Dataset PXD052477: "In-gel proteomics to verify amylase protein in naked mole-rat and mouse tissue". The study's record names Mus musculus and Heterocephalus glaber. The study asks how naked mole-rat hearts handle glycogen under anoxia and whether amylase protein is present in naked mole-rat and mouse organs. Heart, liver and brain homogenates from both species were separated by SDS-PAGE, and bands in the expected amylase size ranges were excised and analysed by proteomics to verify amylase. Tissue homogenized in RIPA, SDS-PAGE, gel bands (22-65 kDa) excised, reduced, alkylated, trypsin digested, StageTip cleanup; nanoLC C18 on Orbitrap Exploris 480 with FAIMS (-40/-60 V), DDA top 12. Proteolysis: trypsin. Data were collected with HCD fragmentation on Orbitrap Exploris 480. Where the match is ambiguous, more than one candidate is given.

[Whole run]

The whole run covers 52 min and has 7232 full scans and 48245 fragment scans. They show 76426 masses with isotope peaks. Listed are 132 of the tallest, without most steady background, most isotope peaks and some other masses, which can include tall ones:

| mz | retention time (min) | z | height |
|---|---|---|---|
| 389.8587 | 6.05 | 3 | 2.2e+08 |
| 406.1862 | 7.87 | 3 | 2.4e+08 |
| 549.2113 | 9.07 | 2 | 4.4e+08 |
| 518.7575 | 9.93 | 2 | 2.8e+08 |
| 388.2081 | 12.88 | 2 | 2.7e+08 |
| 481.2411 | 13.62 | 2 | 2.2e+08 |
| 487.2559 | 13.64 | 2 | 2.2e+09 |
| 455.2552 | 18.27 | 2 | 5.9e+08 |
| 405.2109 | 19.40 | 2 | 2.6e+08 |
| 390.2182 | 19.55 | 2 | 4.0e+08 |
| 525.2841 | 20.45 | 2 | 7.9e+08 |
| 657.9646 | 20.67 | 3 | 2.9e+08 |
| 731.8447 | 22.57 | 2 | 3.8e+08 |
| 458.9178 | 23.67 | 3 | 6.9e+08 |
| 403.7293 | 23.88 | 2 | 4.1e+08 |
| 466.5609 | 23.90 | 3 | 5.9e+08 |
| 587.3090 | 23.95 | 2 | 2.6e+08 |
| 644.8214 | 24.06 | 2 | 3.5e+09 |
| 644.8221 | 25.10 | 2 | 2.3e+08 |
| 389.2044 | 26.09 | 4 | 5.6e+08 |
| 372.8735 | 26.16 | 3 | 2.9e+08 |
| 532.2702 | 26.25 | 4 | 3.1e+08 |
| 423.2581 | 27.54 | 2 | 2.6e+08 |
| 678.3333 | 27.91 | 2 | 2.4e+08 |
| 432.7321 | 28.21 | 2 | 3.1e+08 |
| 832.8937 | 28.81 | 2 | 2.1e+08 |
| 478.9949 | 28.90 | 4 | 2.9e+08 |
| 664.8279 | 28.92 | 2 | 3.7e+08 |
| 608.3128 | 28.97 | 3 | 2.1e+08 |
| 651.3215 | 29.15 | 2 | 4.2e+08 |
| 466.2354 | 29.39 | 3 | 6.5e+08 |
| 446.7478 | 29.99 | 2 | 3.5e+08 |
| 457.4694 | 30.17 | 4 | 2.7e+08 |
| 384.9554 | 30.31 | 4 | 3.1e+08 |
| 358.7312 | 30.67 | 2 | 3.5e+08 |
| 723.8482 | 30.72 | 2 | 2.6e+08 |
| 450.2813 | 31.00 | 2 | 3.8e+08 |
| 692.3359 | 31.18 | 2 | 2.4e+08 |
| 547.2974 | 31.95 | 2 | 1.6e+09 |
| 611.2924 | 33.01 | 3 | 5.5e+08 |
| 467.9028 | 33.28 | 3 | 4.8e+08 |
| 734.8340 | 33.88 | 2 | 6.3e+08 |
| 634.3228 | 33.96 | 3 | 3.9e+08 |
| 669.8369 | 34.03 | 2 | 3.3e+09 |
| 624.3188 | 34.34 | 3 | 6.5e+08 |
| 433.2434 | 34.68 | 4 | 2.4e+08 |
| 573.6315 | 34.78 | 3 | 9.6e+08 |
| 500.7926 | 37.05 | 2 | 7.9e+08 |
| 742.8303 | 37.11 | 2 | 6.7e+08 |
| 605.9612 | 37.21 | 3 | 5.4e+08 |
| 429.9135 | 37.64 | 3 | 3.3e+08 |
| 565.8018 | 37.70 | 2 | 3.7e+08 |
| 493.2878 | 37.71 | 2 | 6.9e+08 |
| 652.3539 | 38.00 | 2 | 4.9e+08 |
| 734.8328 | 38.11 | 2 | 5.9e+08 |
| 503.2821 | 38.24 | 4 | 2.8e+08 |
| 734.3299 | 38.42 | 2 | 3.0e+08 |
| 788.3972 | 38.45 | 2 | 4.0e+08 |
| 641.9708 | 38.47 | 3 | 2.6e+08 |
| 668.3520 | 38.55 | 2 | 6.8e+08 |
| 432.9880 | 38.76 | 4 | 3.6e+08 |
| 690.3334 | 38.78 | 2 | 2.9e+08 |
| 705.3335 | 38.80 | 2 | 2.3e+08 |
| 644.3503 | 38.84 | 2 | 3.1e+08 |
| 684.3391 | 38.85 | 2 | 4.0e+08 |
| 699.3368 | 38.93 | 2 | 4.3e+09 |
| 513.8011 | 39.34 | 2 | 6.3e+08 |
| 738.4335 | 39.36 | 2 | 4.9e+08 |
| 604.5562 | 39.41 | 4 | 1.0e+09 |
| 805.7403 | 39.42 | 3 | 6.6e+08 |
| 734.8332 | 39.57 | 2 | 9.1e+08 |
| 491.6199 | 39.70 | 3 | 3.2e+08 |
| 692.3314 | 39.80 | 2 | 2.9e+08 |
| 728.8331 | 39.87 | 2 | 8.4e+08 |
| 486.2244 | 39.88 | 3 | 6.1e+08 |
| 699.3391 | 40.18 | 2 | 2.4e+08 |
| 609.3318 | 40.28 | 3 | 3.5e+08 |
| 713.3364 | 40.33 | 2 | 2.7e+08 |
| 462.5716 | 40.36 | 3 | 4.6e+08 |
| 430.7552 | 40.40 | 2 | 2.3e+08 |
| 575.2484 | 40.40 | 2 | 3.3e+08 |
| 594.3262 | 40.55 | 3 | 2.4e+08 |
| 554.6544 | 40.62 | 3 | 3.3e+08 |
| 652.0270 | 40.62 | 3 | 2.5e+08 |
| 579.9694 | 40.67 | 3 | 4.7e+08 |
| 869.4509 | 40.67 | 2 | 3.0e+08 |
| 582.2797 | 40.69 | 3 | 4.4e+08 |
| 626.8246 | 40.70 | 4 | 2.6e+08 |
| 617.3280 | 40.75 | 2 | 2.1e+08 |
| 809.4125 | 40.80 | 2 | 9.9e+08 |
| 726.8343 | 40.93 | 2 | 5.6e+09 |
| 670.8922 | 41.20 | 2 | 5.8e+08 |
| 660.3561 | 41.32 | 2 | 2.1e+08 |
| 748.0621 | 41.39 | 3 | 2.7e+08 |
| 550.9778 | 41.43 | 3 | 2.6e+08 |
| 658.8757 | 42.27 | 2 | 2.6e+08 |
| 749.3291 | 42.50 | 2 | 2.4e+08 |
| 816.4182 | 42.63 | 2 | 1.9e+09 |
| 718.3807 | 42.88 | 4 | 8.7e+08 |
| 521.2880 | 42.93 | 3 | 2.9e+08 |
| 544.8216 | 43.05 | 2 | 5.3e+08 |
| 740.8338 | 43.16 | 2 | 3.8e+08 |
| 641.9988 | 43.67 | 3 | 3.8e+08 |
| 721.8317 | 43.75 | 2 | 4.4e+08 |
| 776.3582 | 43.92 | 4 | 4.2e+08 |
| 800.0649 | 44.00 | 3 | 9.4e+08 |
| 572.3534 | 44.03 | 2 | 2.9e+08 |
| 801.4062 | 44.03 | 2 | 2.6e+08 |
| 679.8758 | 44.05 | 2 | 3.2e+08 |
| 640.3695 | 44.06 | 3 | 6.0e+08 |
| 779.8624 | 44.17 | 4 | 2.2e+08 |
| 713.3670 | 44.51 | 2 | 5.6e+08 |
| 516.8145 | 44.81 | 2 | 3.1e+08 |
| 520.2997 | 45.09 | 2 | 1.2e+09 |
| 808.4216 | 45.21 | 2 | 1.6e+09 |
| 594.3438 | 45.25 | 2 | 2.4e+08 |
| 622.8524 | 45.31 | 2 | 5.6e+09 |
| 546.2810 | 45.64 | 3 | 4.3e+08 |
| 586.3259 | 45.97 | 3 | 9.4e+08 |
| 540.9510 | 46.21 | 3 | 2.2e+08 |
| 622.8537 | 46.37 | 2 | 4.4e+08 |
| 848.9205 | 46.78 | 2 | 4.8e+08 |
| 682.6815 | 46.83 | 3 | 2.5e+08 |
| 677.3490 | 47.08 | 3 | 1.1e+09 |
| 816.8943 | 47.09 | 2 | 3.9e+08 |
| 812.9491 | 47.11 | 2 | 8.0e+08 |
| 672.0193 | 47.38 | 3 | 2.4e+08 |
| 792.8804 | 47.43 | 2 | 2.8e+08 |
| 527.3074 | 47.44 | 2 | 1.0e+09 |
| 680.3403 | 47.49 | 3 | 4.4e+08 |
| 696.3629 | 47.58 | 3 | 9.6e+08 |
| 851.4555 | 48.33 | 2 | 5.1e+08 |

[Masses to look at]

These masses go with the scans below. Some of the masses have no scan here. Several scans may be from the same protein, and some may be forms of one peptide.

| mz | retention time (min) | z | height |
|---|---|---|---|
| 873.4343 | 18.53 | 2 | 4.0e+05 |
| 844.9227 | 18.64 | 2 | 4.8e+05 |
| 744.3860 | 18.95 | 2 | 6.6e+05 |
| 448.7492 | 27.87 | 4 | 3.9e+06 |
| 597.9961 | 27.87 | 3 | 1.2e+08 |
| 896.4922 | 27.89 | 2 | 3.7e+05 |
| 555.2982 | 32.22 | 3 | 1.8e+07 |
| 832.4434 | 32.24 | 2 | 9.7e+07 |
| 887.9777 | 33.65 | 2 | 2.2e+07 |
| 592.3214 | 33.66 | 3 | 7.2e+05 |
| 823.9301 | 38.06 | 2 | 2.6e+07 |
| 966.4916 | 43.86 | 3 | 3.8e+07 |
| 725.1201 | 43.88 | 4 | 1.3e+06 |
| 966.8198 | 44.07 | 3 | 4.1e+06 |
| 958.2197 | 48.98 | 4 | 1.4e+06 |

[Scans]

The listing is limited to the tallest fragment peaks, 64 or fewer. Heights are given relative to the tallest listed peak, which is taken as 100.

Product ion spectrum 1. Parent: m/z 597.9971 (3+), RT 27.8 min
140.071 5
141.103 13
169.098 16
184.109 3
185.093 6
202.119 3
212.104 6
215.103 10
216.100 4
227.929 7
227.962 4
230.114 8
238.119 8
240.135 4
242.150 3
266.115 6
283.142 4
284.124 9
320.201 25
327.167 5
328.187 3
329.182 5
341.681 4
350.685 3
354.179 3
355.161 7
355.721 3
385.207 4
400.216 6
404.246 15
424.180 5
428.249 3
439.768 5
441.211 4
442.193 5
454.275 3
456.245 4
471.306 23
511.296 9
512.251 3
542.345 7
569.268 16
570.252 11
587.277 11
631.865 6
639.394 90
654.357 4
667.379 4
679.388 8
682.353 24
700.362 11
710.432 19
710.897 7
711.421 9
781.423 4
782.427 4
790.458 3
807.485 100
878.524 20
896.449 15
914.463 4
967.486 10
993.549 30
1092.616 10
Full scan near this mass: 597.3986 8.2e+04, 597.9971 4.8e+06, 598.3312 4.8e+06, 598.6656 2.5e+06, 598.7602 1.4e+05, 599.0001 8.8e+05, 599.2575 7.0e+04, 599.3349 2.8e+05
What it could be:
* QTAASAGLVDAPAPAPARK - confident, 99%
Protein: Synapsin-2 (Syn2, A0AAX6QK57, Heterocephalus glaber)
Assigned peaks: 141.103 int(AP-CO), 169.098 int(AP), 202.119 a2, 212.104 b2-H2O, 215.103 int(VD), 216.100 int(SAG), 230.114 b2, 240.135 int(APA), 242.150 int(AGL), 283.142 b3-H2O, 284.124 b3-NH3, 320.201 y6++, 328.187 int(LVD), 329.182 int(SAGL), 354.179 b4-H2O, 355.161 b4-NH3, 355.721 y7++, 385.207 int(GLVD), 404.246 y8++, 439.768 y9++, 441.211 b5-H2O, 442.193 b5-NH3, 454.275 y4-NH3, 471.306 y4, 512.251 b6-H2O, 542.345 y5, 569.268 b7-H2O, 570.252 b7-NH3, 587.277 b7, 631.865 y13++, 639.394 y6, 667.379 y14++, 682.353 b8-H2O, 700.362 b8, 710.432 y7, 710.897 y15++, 781.423 b9-H2O, 790.458 y8-NH3, 807.485 y8, 878.524 y9, 896.449 b10-H2O, 914.463 b10, 967.486 b11-H2O, 993.549 y10, 1092.616 y11

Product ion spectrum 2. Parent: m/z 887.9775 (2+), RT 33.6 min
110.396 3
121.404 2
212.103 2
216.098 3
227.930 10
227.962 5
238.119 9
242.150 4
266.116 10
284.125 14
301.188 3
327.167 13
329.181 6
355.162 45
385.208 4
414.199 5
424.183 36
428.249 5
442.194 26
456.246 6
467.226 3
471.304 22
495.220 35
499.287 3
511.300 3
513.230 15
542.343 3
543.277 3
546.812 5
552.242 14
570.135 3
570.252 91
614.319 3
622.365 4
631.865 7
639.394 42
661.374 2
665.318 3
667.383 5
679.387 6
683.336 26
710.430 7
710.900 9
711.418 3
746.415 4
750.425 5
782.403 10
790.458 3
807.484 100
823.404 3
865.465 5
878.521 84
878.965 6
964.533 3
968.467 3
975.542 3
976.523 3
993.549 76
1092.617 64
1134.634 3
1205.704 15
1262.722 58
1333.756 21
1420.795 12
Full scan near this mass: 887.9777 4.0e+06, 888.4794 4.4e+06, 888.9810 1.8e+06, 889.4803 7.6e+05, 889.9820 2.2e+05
Relative to scan 1, this peptide measures about 17.03 Da lighter. The peaks in common include scan 1's y7, y8, y9, y10, y11, y13++, y14++ and y15++. Shifted by that mass: that scan's b7 to 570.252, b8 to 683.336.
What it could be:
* [-17.0265]-QTAASAGLVDAPAPAPARK - confident, 99%
Protein: Synapsin-2 (Syn2, A0AAX6QK57, Heterocephalus glaber)
Assigned peaks: 216.098 int(SAG), 242.150 int(AGL), 266.116 b3-H2O, 284.125 b3, 327.167 a4, 329.181 int(SAGL), 355.162 b4, 385.208 int(GLVD), 414.199 a5, 424.183 b5-H2O, 442.194 b5, 471.304 y4, 495.220 b6-H2O, 513.230 b6, 542.343 y5, 546.812 y11++, 552.242 b7-H2O, 570.252 b7, 622.365 y6-NH3, 631.865 y13++, 639.394 y6, 667.383 y14++, 683.336 b8, 710.430 y7, 710.900 y15++, 746.415 y16++, 782.403 b9, 790.458 y8-NH3, 807.484 y8, 878.521 y9, 878.965 parent-H2O++, 968.467 b11, 975.542 y10-H2O, 976.523 y10-NH3, 993.549 y10, 1092.617 y11, 1205.704 y12, 1262.722 y13, 1333.756 y14, 1420.795 y15

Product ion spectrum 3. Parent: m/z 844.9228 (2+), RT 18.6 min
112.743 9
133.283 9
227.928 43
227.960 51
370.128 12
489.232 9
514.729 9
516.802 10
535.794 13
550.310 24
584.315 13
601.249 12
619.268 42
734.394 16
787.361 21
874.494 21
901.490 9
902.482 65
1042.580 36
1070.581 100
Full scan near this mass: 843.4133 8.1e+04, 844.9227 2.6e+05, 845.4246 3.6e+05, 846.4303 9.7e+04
What it could be:
* RPPAQPSPAPAPASSGSGG - probable, 90%
Protein: Synapsin-2 (Syn2, A0AAX6QK57, Heterocephalus glaber)
Assigned peaks: 535.794 b11++, 550.310 b5, 584.315 b12++, 601.249 y8-H2O, 619.268 y8, 734.394 b7, 787.361 y10, 874.494 a9, 902.482 b9, 1042.580 a11, 1070.581 b11

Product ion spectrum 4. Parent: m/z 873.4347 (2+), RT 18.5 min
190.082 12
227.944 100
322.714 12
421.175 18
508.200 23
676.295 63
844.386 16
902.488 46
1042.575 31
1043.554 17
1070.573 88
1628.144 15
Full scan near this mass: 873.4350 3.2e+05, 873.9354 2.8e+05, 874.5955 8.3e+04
Relative to scan 3, the neutral mass is about 57.02 Da heavier. Recurring here: that scan's b9 and b11. Moved by the same mass: scan 3's y8 to 676.295 (y9 here), y10 to 844.386 (y11 here).
What it could be:
* RPPAQPSPAPAPASSGSGGG - probable, 90%
Protein: Synapsin-2 (Syn2, A0AAX6QK57, Heterocephalus glaber)
Assigned peaks: 190.082 y3, 421.175 y6, 508.200 y7, 676.295 y9, 844.386 y11, 902.488 b9, 1070.573 b11

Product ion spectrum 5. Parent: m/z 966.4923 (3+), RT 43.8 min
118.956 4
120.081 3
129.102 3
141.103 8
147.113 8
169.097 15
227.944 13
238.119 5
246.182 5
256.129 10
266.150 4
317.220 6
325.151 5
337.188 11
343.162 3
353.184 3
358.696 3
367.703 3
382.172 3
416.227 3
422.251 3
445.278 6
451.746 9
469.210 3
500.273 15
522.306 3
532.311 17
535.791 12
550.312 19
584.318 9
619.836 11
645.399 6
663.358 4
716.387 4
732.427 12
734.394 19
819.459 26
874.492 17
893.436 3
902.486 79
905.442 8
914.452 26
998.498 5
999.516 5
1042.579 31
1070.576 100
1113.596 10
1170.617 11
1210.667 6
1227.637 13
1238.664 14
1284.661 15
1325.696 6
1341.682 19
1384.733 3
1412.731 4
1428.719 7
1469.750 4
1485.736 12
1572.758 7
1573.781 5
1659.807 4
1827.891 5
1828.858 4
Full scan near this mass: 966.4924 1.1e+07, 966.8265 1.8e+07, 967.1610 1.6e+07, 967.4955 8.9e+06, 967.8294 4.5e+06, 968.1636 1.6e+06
Compared with scan 4, this peptide measures about 1151.60 Da heavier. The peaks in common include that scan's b9 and b11. Moved by the same mass: that scan's y3 to 1341.682 (y14 here), y6 to 1572.758 (y17 here), y7 to 1659.807 (y18 here), y9 to 1827.891 (y20 here).
What it could be:
* RPPAQPSPAPAPASSGSGGGGFFSSLSQAVK - confident, 99%
Protein: Synapsin-2 (Syn2, A0AAX6QK57, Heterocephalus glaber)
Assigned peaks: 120.081 Imm-F, 129.102 y1-H2O, 141.103 int(PA-CO), 147.113 y1, 169.097 int(PA), 238.119 int(SPA-H2O), 246.182 y2, 256.129 int(SPA), 266.150 int(PPA), 317.220 y3, 337.188 int(PAPA), 343.162 int(PASS), 353.184 int(PSPA), 358.696 b7-H2O++, 367.703 b7++, 416.227 b8++, 422.251 b4, 445.278 y4, 451.746 b9++, 469.210 int(FFSS), 500.273 b10++, 532.311 y5, 535.791 b11++, 550.312 b5, 584.318 b12++, 619.836 b13++, 645.399 y6, 663.358 b14++, 716.387 b7-H2O, 732.427 y7, 734.394 b7, 819.459 y8, 874.492 a9, 902.486 b9, 905.442 y20-H2O++, 914.452 y20++, 998.498 y22++, 1042.579 a11, 1070.576 b11, 1113.596 y10, 1170.617 y11, 1210.667 a13, 1227.637 y12, 1238.664 b13, 1284.661 y13, 1325.696 b14, 1341.682 y14, 1384.733 a15, 1412.731 b15, 1428.719 y15, 1469.750 b16, 1485.736 y16, 1572.758 y17, 1659.807 y18, 1827.891 y20

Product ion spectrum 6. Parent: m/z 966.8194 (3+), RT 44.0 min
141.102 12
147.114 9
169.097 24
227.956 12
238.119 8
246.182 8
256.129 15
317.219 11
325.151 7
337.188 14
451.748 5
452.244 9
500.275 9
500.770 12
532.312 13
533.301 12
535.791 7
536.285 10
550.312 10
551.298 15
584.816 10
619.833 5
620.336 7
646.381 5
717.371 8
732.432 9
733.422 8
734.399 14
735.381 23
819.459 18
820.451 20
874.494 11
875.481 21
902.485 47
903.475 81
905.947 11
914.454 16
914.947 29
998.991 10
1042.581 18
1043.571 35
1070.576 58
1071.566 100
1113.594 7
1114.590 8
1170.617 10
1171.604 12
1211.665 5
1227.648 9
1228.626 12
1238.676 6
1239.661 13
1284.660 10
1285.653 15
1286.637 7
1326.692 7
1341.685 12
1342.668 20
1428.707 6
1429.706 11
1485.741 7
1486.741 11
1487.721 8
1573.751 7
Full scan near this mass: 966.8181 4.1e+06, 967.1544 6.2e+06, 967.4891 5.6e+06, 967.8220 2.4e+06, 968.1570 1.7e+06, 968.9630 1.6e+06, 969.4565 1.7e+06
Against scan 5, the neutral mass is about 0.98 Da heavier. Shared peaks include that scan's y10, y11, y12, y13, y14, y15, y16 and y20++. Shifted by that mass, divided by the ion's charge: scan 5's b5 to 551.298, b7 to 735.381, b9 to 903.475, b9++ to 452.244, b10++ to 500.770.
What it could be:
* RPPAQ[+0.9840]PSPAPAPASSGSGGGGFFSSLSQAVK - possible, 60%
* RPPAQPSPAPAPASSGSGGGGFFSSLSQ[+0.9840]AVK - unlikely, 20%
Localization is not certain.
Protein: Synapsin-2 (Syn2, A0AAX6QK57, Heterocephalus glaber), if the peptide is right
Assigned peaks, assuming the first: 141.102 int(PA-CO), 147.114 y1, 169.097 int(PA), 238.119 int(SPA-H2O), 246.182 y2, 256.129 int(SPA), 317.219 y3, 337.188 int(PAPA), 452.244 b9++, 500.770 b10++, 532.312 y5, 536.285 b11++, 551.298 b5, 584.816 b12++, 620.336 b13++, 717.371 b7-H2O, 732.432 y7, 735.381 b7, 819.459 y8, 875.481 a9, 903.475 b9, 905.947 y20-NH3++, 914.454 y20++, 1043.571 a11, 1071.566 b11, 1113.594 y10, 1114.590 y10 M+1, 1170.617 y11, 1211.665 a13, 1227.648 y12, 1239.661 b13, 1284.660 y13, 1285.653 y13 M+1, 1326.692 b14, 1341.685 y14, 1428.707 y15, 1485.741 y16, 1486.741 y16 M+1

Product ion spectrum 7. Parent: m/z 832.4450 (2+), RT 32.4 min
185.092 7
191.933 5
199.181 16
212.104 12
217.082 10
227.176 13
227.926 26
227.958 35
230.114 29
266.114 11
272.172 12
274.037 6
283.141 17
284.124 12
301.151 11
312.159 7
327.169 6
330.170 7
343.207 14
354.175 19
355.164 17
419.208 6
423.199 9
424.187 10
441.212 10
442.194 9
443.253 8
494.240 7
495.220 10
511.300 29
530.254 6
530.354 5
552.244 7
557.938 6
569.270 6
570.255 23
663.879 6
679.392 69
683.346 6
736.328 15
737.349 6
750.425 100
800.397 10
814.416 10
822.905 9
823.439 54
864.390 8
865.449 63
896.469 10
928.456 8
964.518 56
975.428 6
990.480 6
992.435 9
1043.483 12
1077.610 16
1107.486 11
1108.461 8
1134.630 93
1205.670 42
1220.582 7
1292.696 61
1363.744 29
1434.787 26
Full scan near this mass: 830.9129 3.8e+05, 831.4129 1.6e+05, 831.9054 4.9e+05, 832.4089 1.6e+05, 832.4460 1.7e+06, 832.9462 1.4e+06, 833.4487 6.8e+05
Relative to scan 1, this peptide measures about 128.09 Da lighter. The peaks in common include scan 1's b2. Moved by the same mass: that scan's y4 to 343.207 (y3 here), y6 to 511.300 (y5 here), y8 to 679.392 (y7 here), y9 to 750.425 (y8 here), y10 to 865.449 (y9 here).
What it could be:
* QTAASAGLVDAPAPAPAR - confident, 99%
Protein: Synapsin-2 (Syn2, A0AAX6QK57, Heterocephalus glaber)
Assigned peaks: 212.104 b2-H2O, 230.114 b2, 283.141 b3-H2O, 284.124 b3-NH3, 301.151 b3, 343.207 y3, 354.175 b4-H2O, 355.164 b4-NH3, 441.212 b5-H2O, 442.194 b5-NH3, 511.300 y5, 530.254 b6, 569.270 b7-H2O, 570.255 b7-NH3, 679.392 y7, 683.346 b8-NH3, 750.425 y8, 823.439 parent-H2O++, 865.449 y9, 964.518 y10, 1077.610 y11, 1134.630 y12, 1205.670 y13, 1292.696 y14, 1363.744 y15, 1434.787 y16

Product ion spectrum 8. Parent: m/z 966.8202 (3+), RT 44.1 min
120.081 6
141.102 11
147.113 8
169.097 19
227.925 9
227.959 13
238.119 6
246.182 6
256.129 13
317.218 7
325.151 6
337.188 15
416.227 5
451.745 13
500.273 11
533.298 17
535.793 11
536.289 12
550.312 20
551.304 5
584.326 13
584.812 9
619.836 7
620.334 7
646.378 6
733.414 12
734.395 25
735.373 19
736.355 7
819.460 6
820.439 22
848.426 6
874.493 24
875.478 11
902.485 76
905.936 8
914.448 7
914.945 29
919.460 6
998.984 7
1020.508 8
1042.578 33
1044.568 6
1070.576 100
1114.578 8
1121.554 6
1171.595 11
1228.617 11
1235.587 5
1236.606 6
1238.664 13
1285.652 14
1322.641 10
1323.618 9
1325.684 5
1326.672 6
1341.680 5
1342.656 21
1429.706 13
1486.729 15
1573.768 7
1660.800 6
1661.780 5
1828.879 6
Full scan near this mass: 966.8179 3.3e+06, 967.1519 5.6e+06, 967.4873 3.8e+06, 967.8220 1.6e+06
Against scan 5, the neutral mass is about 0.98 Da heavier. Recurring here: that scan's b11++, b12++, b13, b13++, b14, y1, y2 and y3. Moved by the same mass: that scan's y5 to 533.298, y6 to 646.378, y7 to 733.414, y8 to 820.439, y10 to 1114.578.
What it could be:
* RPPAQPSPAPAPASSGSGGGGFFSSLSQ[+0.9840]AVK - probable, 95%
Protein: Synapsin-2 (Syn2, A0AAX6QK57, Heterocephalus glaber)
Assigned peaks: 120.081 Imm-F, 141.102 int(PA-CO), 147.113 y1, 169.097 int(PA), 238.119 int(SPA-H2O), 246.182 y2, 256.129 int(SPA), 317.218 y3, 337.188 int(PAPA), 416.227 b8++, 451.745 b9++, 500.273 b10++, 533.298 y5, 535.793 b11++, 550.312 b5, 584.326 b12++, 619.836 b13++, 620.334 b13++ M+1, 646.378 y6, 733.414 y7, 734.395 b7, 735.373 b16++, 820.439 y8, 874.493 a9, 902.485 b9, 905.936 y20-H2O++, 914.945 y20++, 998.984 y22++, 1042.578 a11, 1070.576 b11, 1114.578 y10, 1171.595 y11, 1228.617 y12, 1238.664 b13, 1285.652 y13, 1325.684 b14, 1342.656 y14, 1429.706 y15, 1486.729 y16, 1573.768 y17, 1660.800 y18, 1828.879 y20

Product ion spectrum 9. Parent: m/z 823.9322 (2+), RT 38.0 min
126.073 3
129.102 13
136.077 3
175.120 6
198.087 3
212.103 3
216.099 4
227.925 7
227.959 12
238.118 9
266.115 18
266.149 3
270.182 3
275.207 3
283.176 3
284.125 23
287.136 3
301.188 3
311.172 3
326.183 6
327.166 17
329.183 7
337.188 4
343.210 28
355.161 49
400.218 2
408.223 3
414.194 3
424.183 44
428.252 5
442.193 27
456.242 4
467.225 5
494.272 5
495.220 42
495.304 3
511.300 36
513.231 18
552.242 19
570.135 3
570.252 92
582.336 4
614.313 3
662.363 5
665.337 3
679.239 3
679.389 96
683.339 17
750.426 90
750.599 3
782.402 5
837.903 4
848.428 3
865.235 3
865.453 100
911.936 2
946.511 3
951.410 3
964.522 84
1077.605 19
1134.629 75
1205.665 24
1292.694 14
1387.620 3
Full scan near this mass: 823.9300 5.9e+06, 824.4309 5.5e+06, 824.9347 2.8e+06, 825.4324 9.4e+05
Relative to scan 7, the neutral mass is about 17.03 Da lighter. The peaks in common include that scan's y7, y8, y9, y10, y11, y12, y13 and y14. Shifted by that mass: that scan's b3 to 284.125, b6 to 513.231.
What it could be:
* [-17.0265]-QTAASAGLVDAPAPAPAR - confident, 99%
Protein: Synapsin-2 (Syn2, A0AAX6QK57, Heterocephalus glaber)
Assigned peaks: 175.120 y1, 198.087 int(SAG-H2O), 216.099 int(SAG), 266.115 b3-H2O, 266.149 int(PAP), 270.182 int(GLV), 284.125 b3, 287.136 int(ASAG), 326.183 y3-NH3, 327.166 a4, 329.183 int(SAGL), 337.188 int(APAP), 343.210 y3, 355.161 b4, 424.183 b5-H2O, 442.193 b5, 494.272 y5-NH3, 495.220 b6-H2O, 511.300 y5, 513.231 b6, 552.242 b7-H2O, 570.252 b7, 582.336 y6, 662.363 y7-NH3, 679.389 y7, 683.339 b8, 750.426 y8, 782.402 b9, 848.428 y9-NH3, 865.453 y9, 946.511 y10-H2O, 964.522 y10, 1077.605 y11, 1134.629 y12, 1205.665 y13, 1292.694 y14

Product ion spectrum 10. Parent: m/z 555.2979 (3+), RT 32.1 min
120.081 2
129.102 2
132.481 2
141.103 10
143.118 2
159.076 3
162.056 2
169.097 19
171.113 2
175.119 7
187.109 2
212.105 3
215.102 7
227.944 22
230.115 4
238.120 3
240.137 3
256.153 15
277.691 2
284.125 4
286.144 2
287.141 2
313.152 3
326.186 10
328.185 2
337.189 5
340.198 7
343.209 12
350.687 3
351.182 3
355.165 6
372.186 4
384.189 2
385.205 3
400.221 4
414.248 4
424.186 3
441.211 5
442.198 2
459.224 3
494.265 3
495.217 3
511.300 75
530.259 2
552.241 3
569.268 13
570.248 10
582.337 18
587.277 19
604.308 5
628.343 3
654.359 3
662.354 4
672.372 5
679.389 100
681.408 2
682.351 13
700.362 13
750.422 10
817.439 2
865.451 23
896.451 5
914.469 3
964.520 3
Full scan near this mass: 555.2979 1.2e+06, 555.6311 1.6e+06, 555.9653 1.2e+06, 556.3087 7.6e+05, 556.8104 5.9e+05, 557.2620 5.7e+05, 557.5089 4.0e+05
Same neutral mass as scan 7, in a different charge state and at about the same time. Recurring here: scan 7's b2, b6, y3, y5, y7, y8, y9 and y10.
What it could be:
* QTAASAGLVDAPAPAPAR - confident, 99%
Protein: Synapsin-2 (Syn2, A0AAX6QK57, Heterocephalus glaber)
Assigned peaks: 141.103 int(AP-CO), 143.118 int(GL-CO), 159.076 int(AS), 169.097 int(AP), 171.113 int(GL), 175.119 y1, 187.109 int(VD-CO), 212.105 b2-H2O, 215.102 int(VD), 230.115 b2, 256.153 y5++, 284.125 b3-NH3, 326.186 y3-NH3, 328.185 int(LVD), 337.189 int(APAP), 340.198 y7++, 343.209 y3, 355.165 b4-NH3, 372.186 b4, 385.205 int(GLVD), 414.248 y4, 441.211 b5-H2O, 442.198 b5-NH3, 459.224 b5, 494.265 y5-NH3, 511.300 y5, 530.259 b6, 569.268 b7-H2O, 570.248 b7-NH3, 582.337 y6, 587.277 b7, 662.354 y7-NH3, 672.372 a8, 679.389 y7, 682.351 b8-H2O, 700.362 b8, 750.422 y8, 865.451 y9, 896.451 b10-H2O, 914.469 b10, 964.520 y10

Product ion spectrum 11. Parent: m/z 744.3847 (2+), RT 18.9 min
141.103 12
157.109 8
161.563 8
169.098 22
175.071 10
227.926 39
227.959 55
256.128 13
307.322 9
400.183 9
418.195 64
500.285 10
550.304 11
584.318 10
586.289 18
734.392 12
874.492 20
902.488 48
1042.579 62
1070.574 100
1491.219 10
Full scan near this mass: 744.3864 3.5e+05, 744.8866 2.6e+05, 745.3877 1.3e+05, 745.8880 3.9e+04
Relative to scan 3, this peptide measures about 201.08 Da lighter. The peaks in common include scan 3's b5, b7, b9, b11 and b12++. Moved by the same mass: that scan's y8 to 418.195 (y5 here), y10 to 586.289 (y7 here).
What it could be:
* RPPAQPSPAPAPASSG - probable, 90%
Protein: Synapsin-2 (Syn2, A0AAX6QK57, Heterocephalus glaber)
Assigned peaks: 141.103 int(PA-CO), 169.098 int(PA), 175.071 int(SS), 256.128 int(SPA), 400.183 y5-H2O, 418.195 y5, 550.304 b5, 584.318 b12++, 586.289 y7, 734.392 b7, 874.492 a9, 902.488 b9, 1042.579 a11, 1070.574 b11

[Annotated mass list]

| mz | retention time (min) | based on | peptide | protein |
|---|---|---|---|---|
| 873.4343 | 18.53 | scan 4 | RPPAQPSPAPAPASSGSGGG | Syn2 |
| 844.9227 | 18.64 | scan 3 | RPPAQPSPAPAPASSGSGG | Syn2 |
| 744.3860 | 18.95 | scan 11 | RPPAQPSPAPAPASSG | Syn2 |
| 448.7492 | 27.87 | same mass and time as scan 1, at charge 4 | QTAASAGLVDAPAPAPARK | Syn2 |
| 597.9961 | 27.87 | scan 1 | QTAASAGLVDAPAPAPARK | Syn2 |
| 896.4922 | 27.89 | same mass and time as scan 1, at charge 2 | QTAASAGLVDAPAPAPARK | Syn2 |
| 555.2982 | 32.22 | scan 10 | QTAASAGLVDAPAPAPAR | Syn2 |
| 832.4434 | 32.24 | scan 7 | QTAASAGLVDAPAPAPAR | Syn2 |
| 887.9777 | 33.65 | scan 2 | [-17.0265]-QTAASAGLVDAPAPAPARK | Syn2 |
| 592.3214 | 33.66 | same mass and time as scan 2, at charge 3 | [-17.0265]-QTAASAGLVDAPAPAPARK | Syn2 |
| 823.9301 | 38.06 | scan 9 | [-17.0265]-QTAASAGLVDAPAPAPAR | Syn2 |
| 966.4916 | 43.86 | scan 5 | RPPAQPSPAPAPASSGSGGGGFFSSLSQAVK | Syn2 |
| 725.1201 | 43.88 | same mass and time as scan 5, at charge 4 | RPPAQPSPAPAPASSGSGGGGFFSSLSQAVK | Syn2 |
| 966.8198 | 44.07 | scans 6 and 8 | RPPAQPSPAPAPASSGSGGGGFFSSLSQ[+0.9840]AVK | Syn2 |
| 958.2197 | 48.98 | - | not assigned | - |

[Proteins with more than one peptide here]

- Scans 1, 2, 3, 4, 5, 7, 8, 9, 10 and 11: 6 peptides of Synapsin-2 (Syn2, A0AAX6QK57, Heterocephalus glaber). These scans cover residues 52-101 of its 571 residues. Scan 6 may belong here too.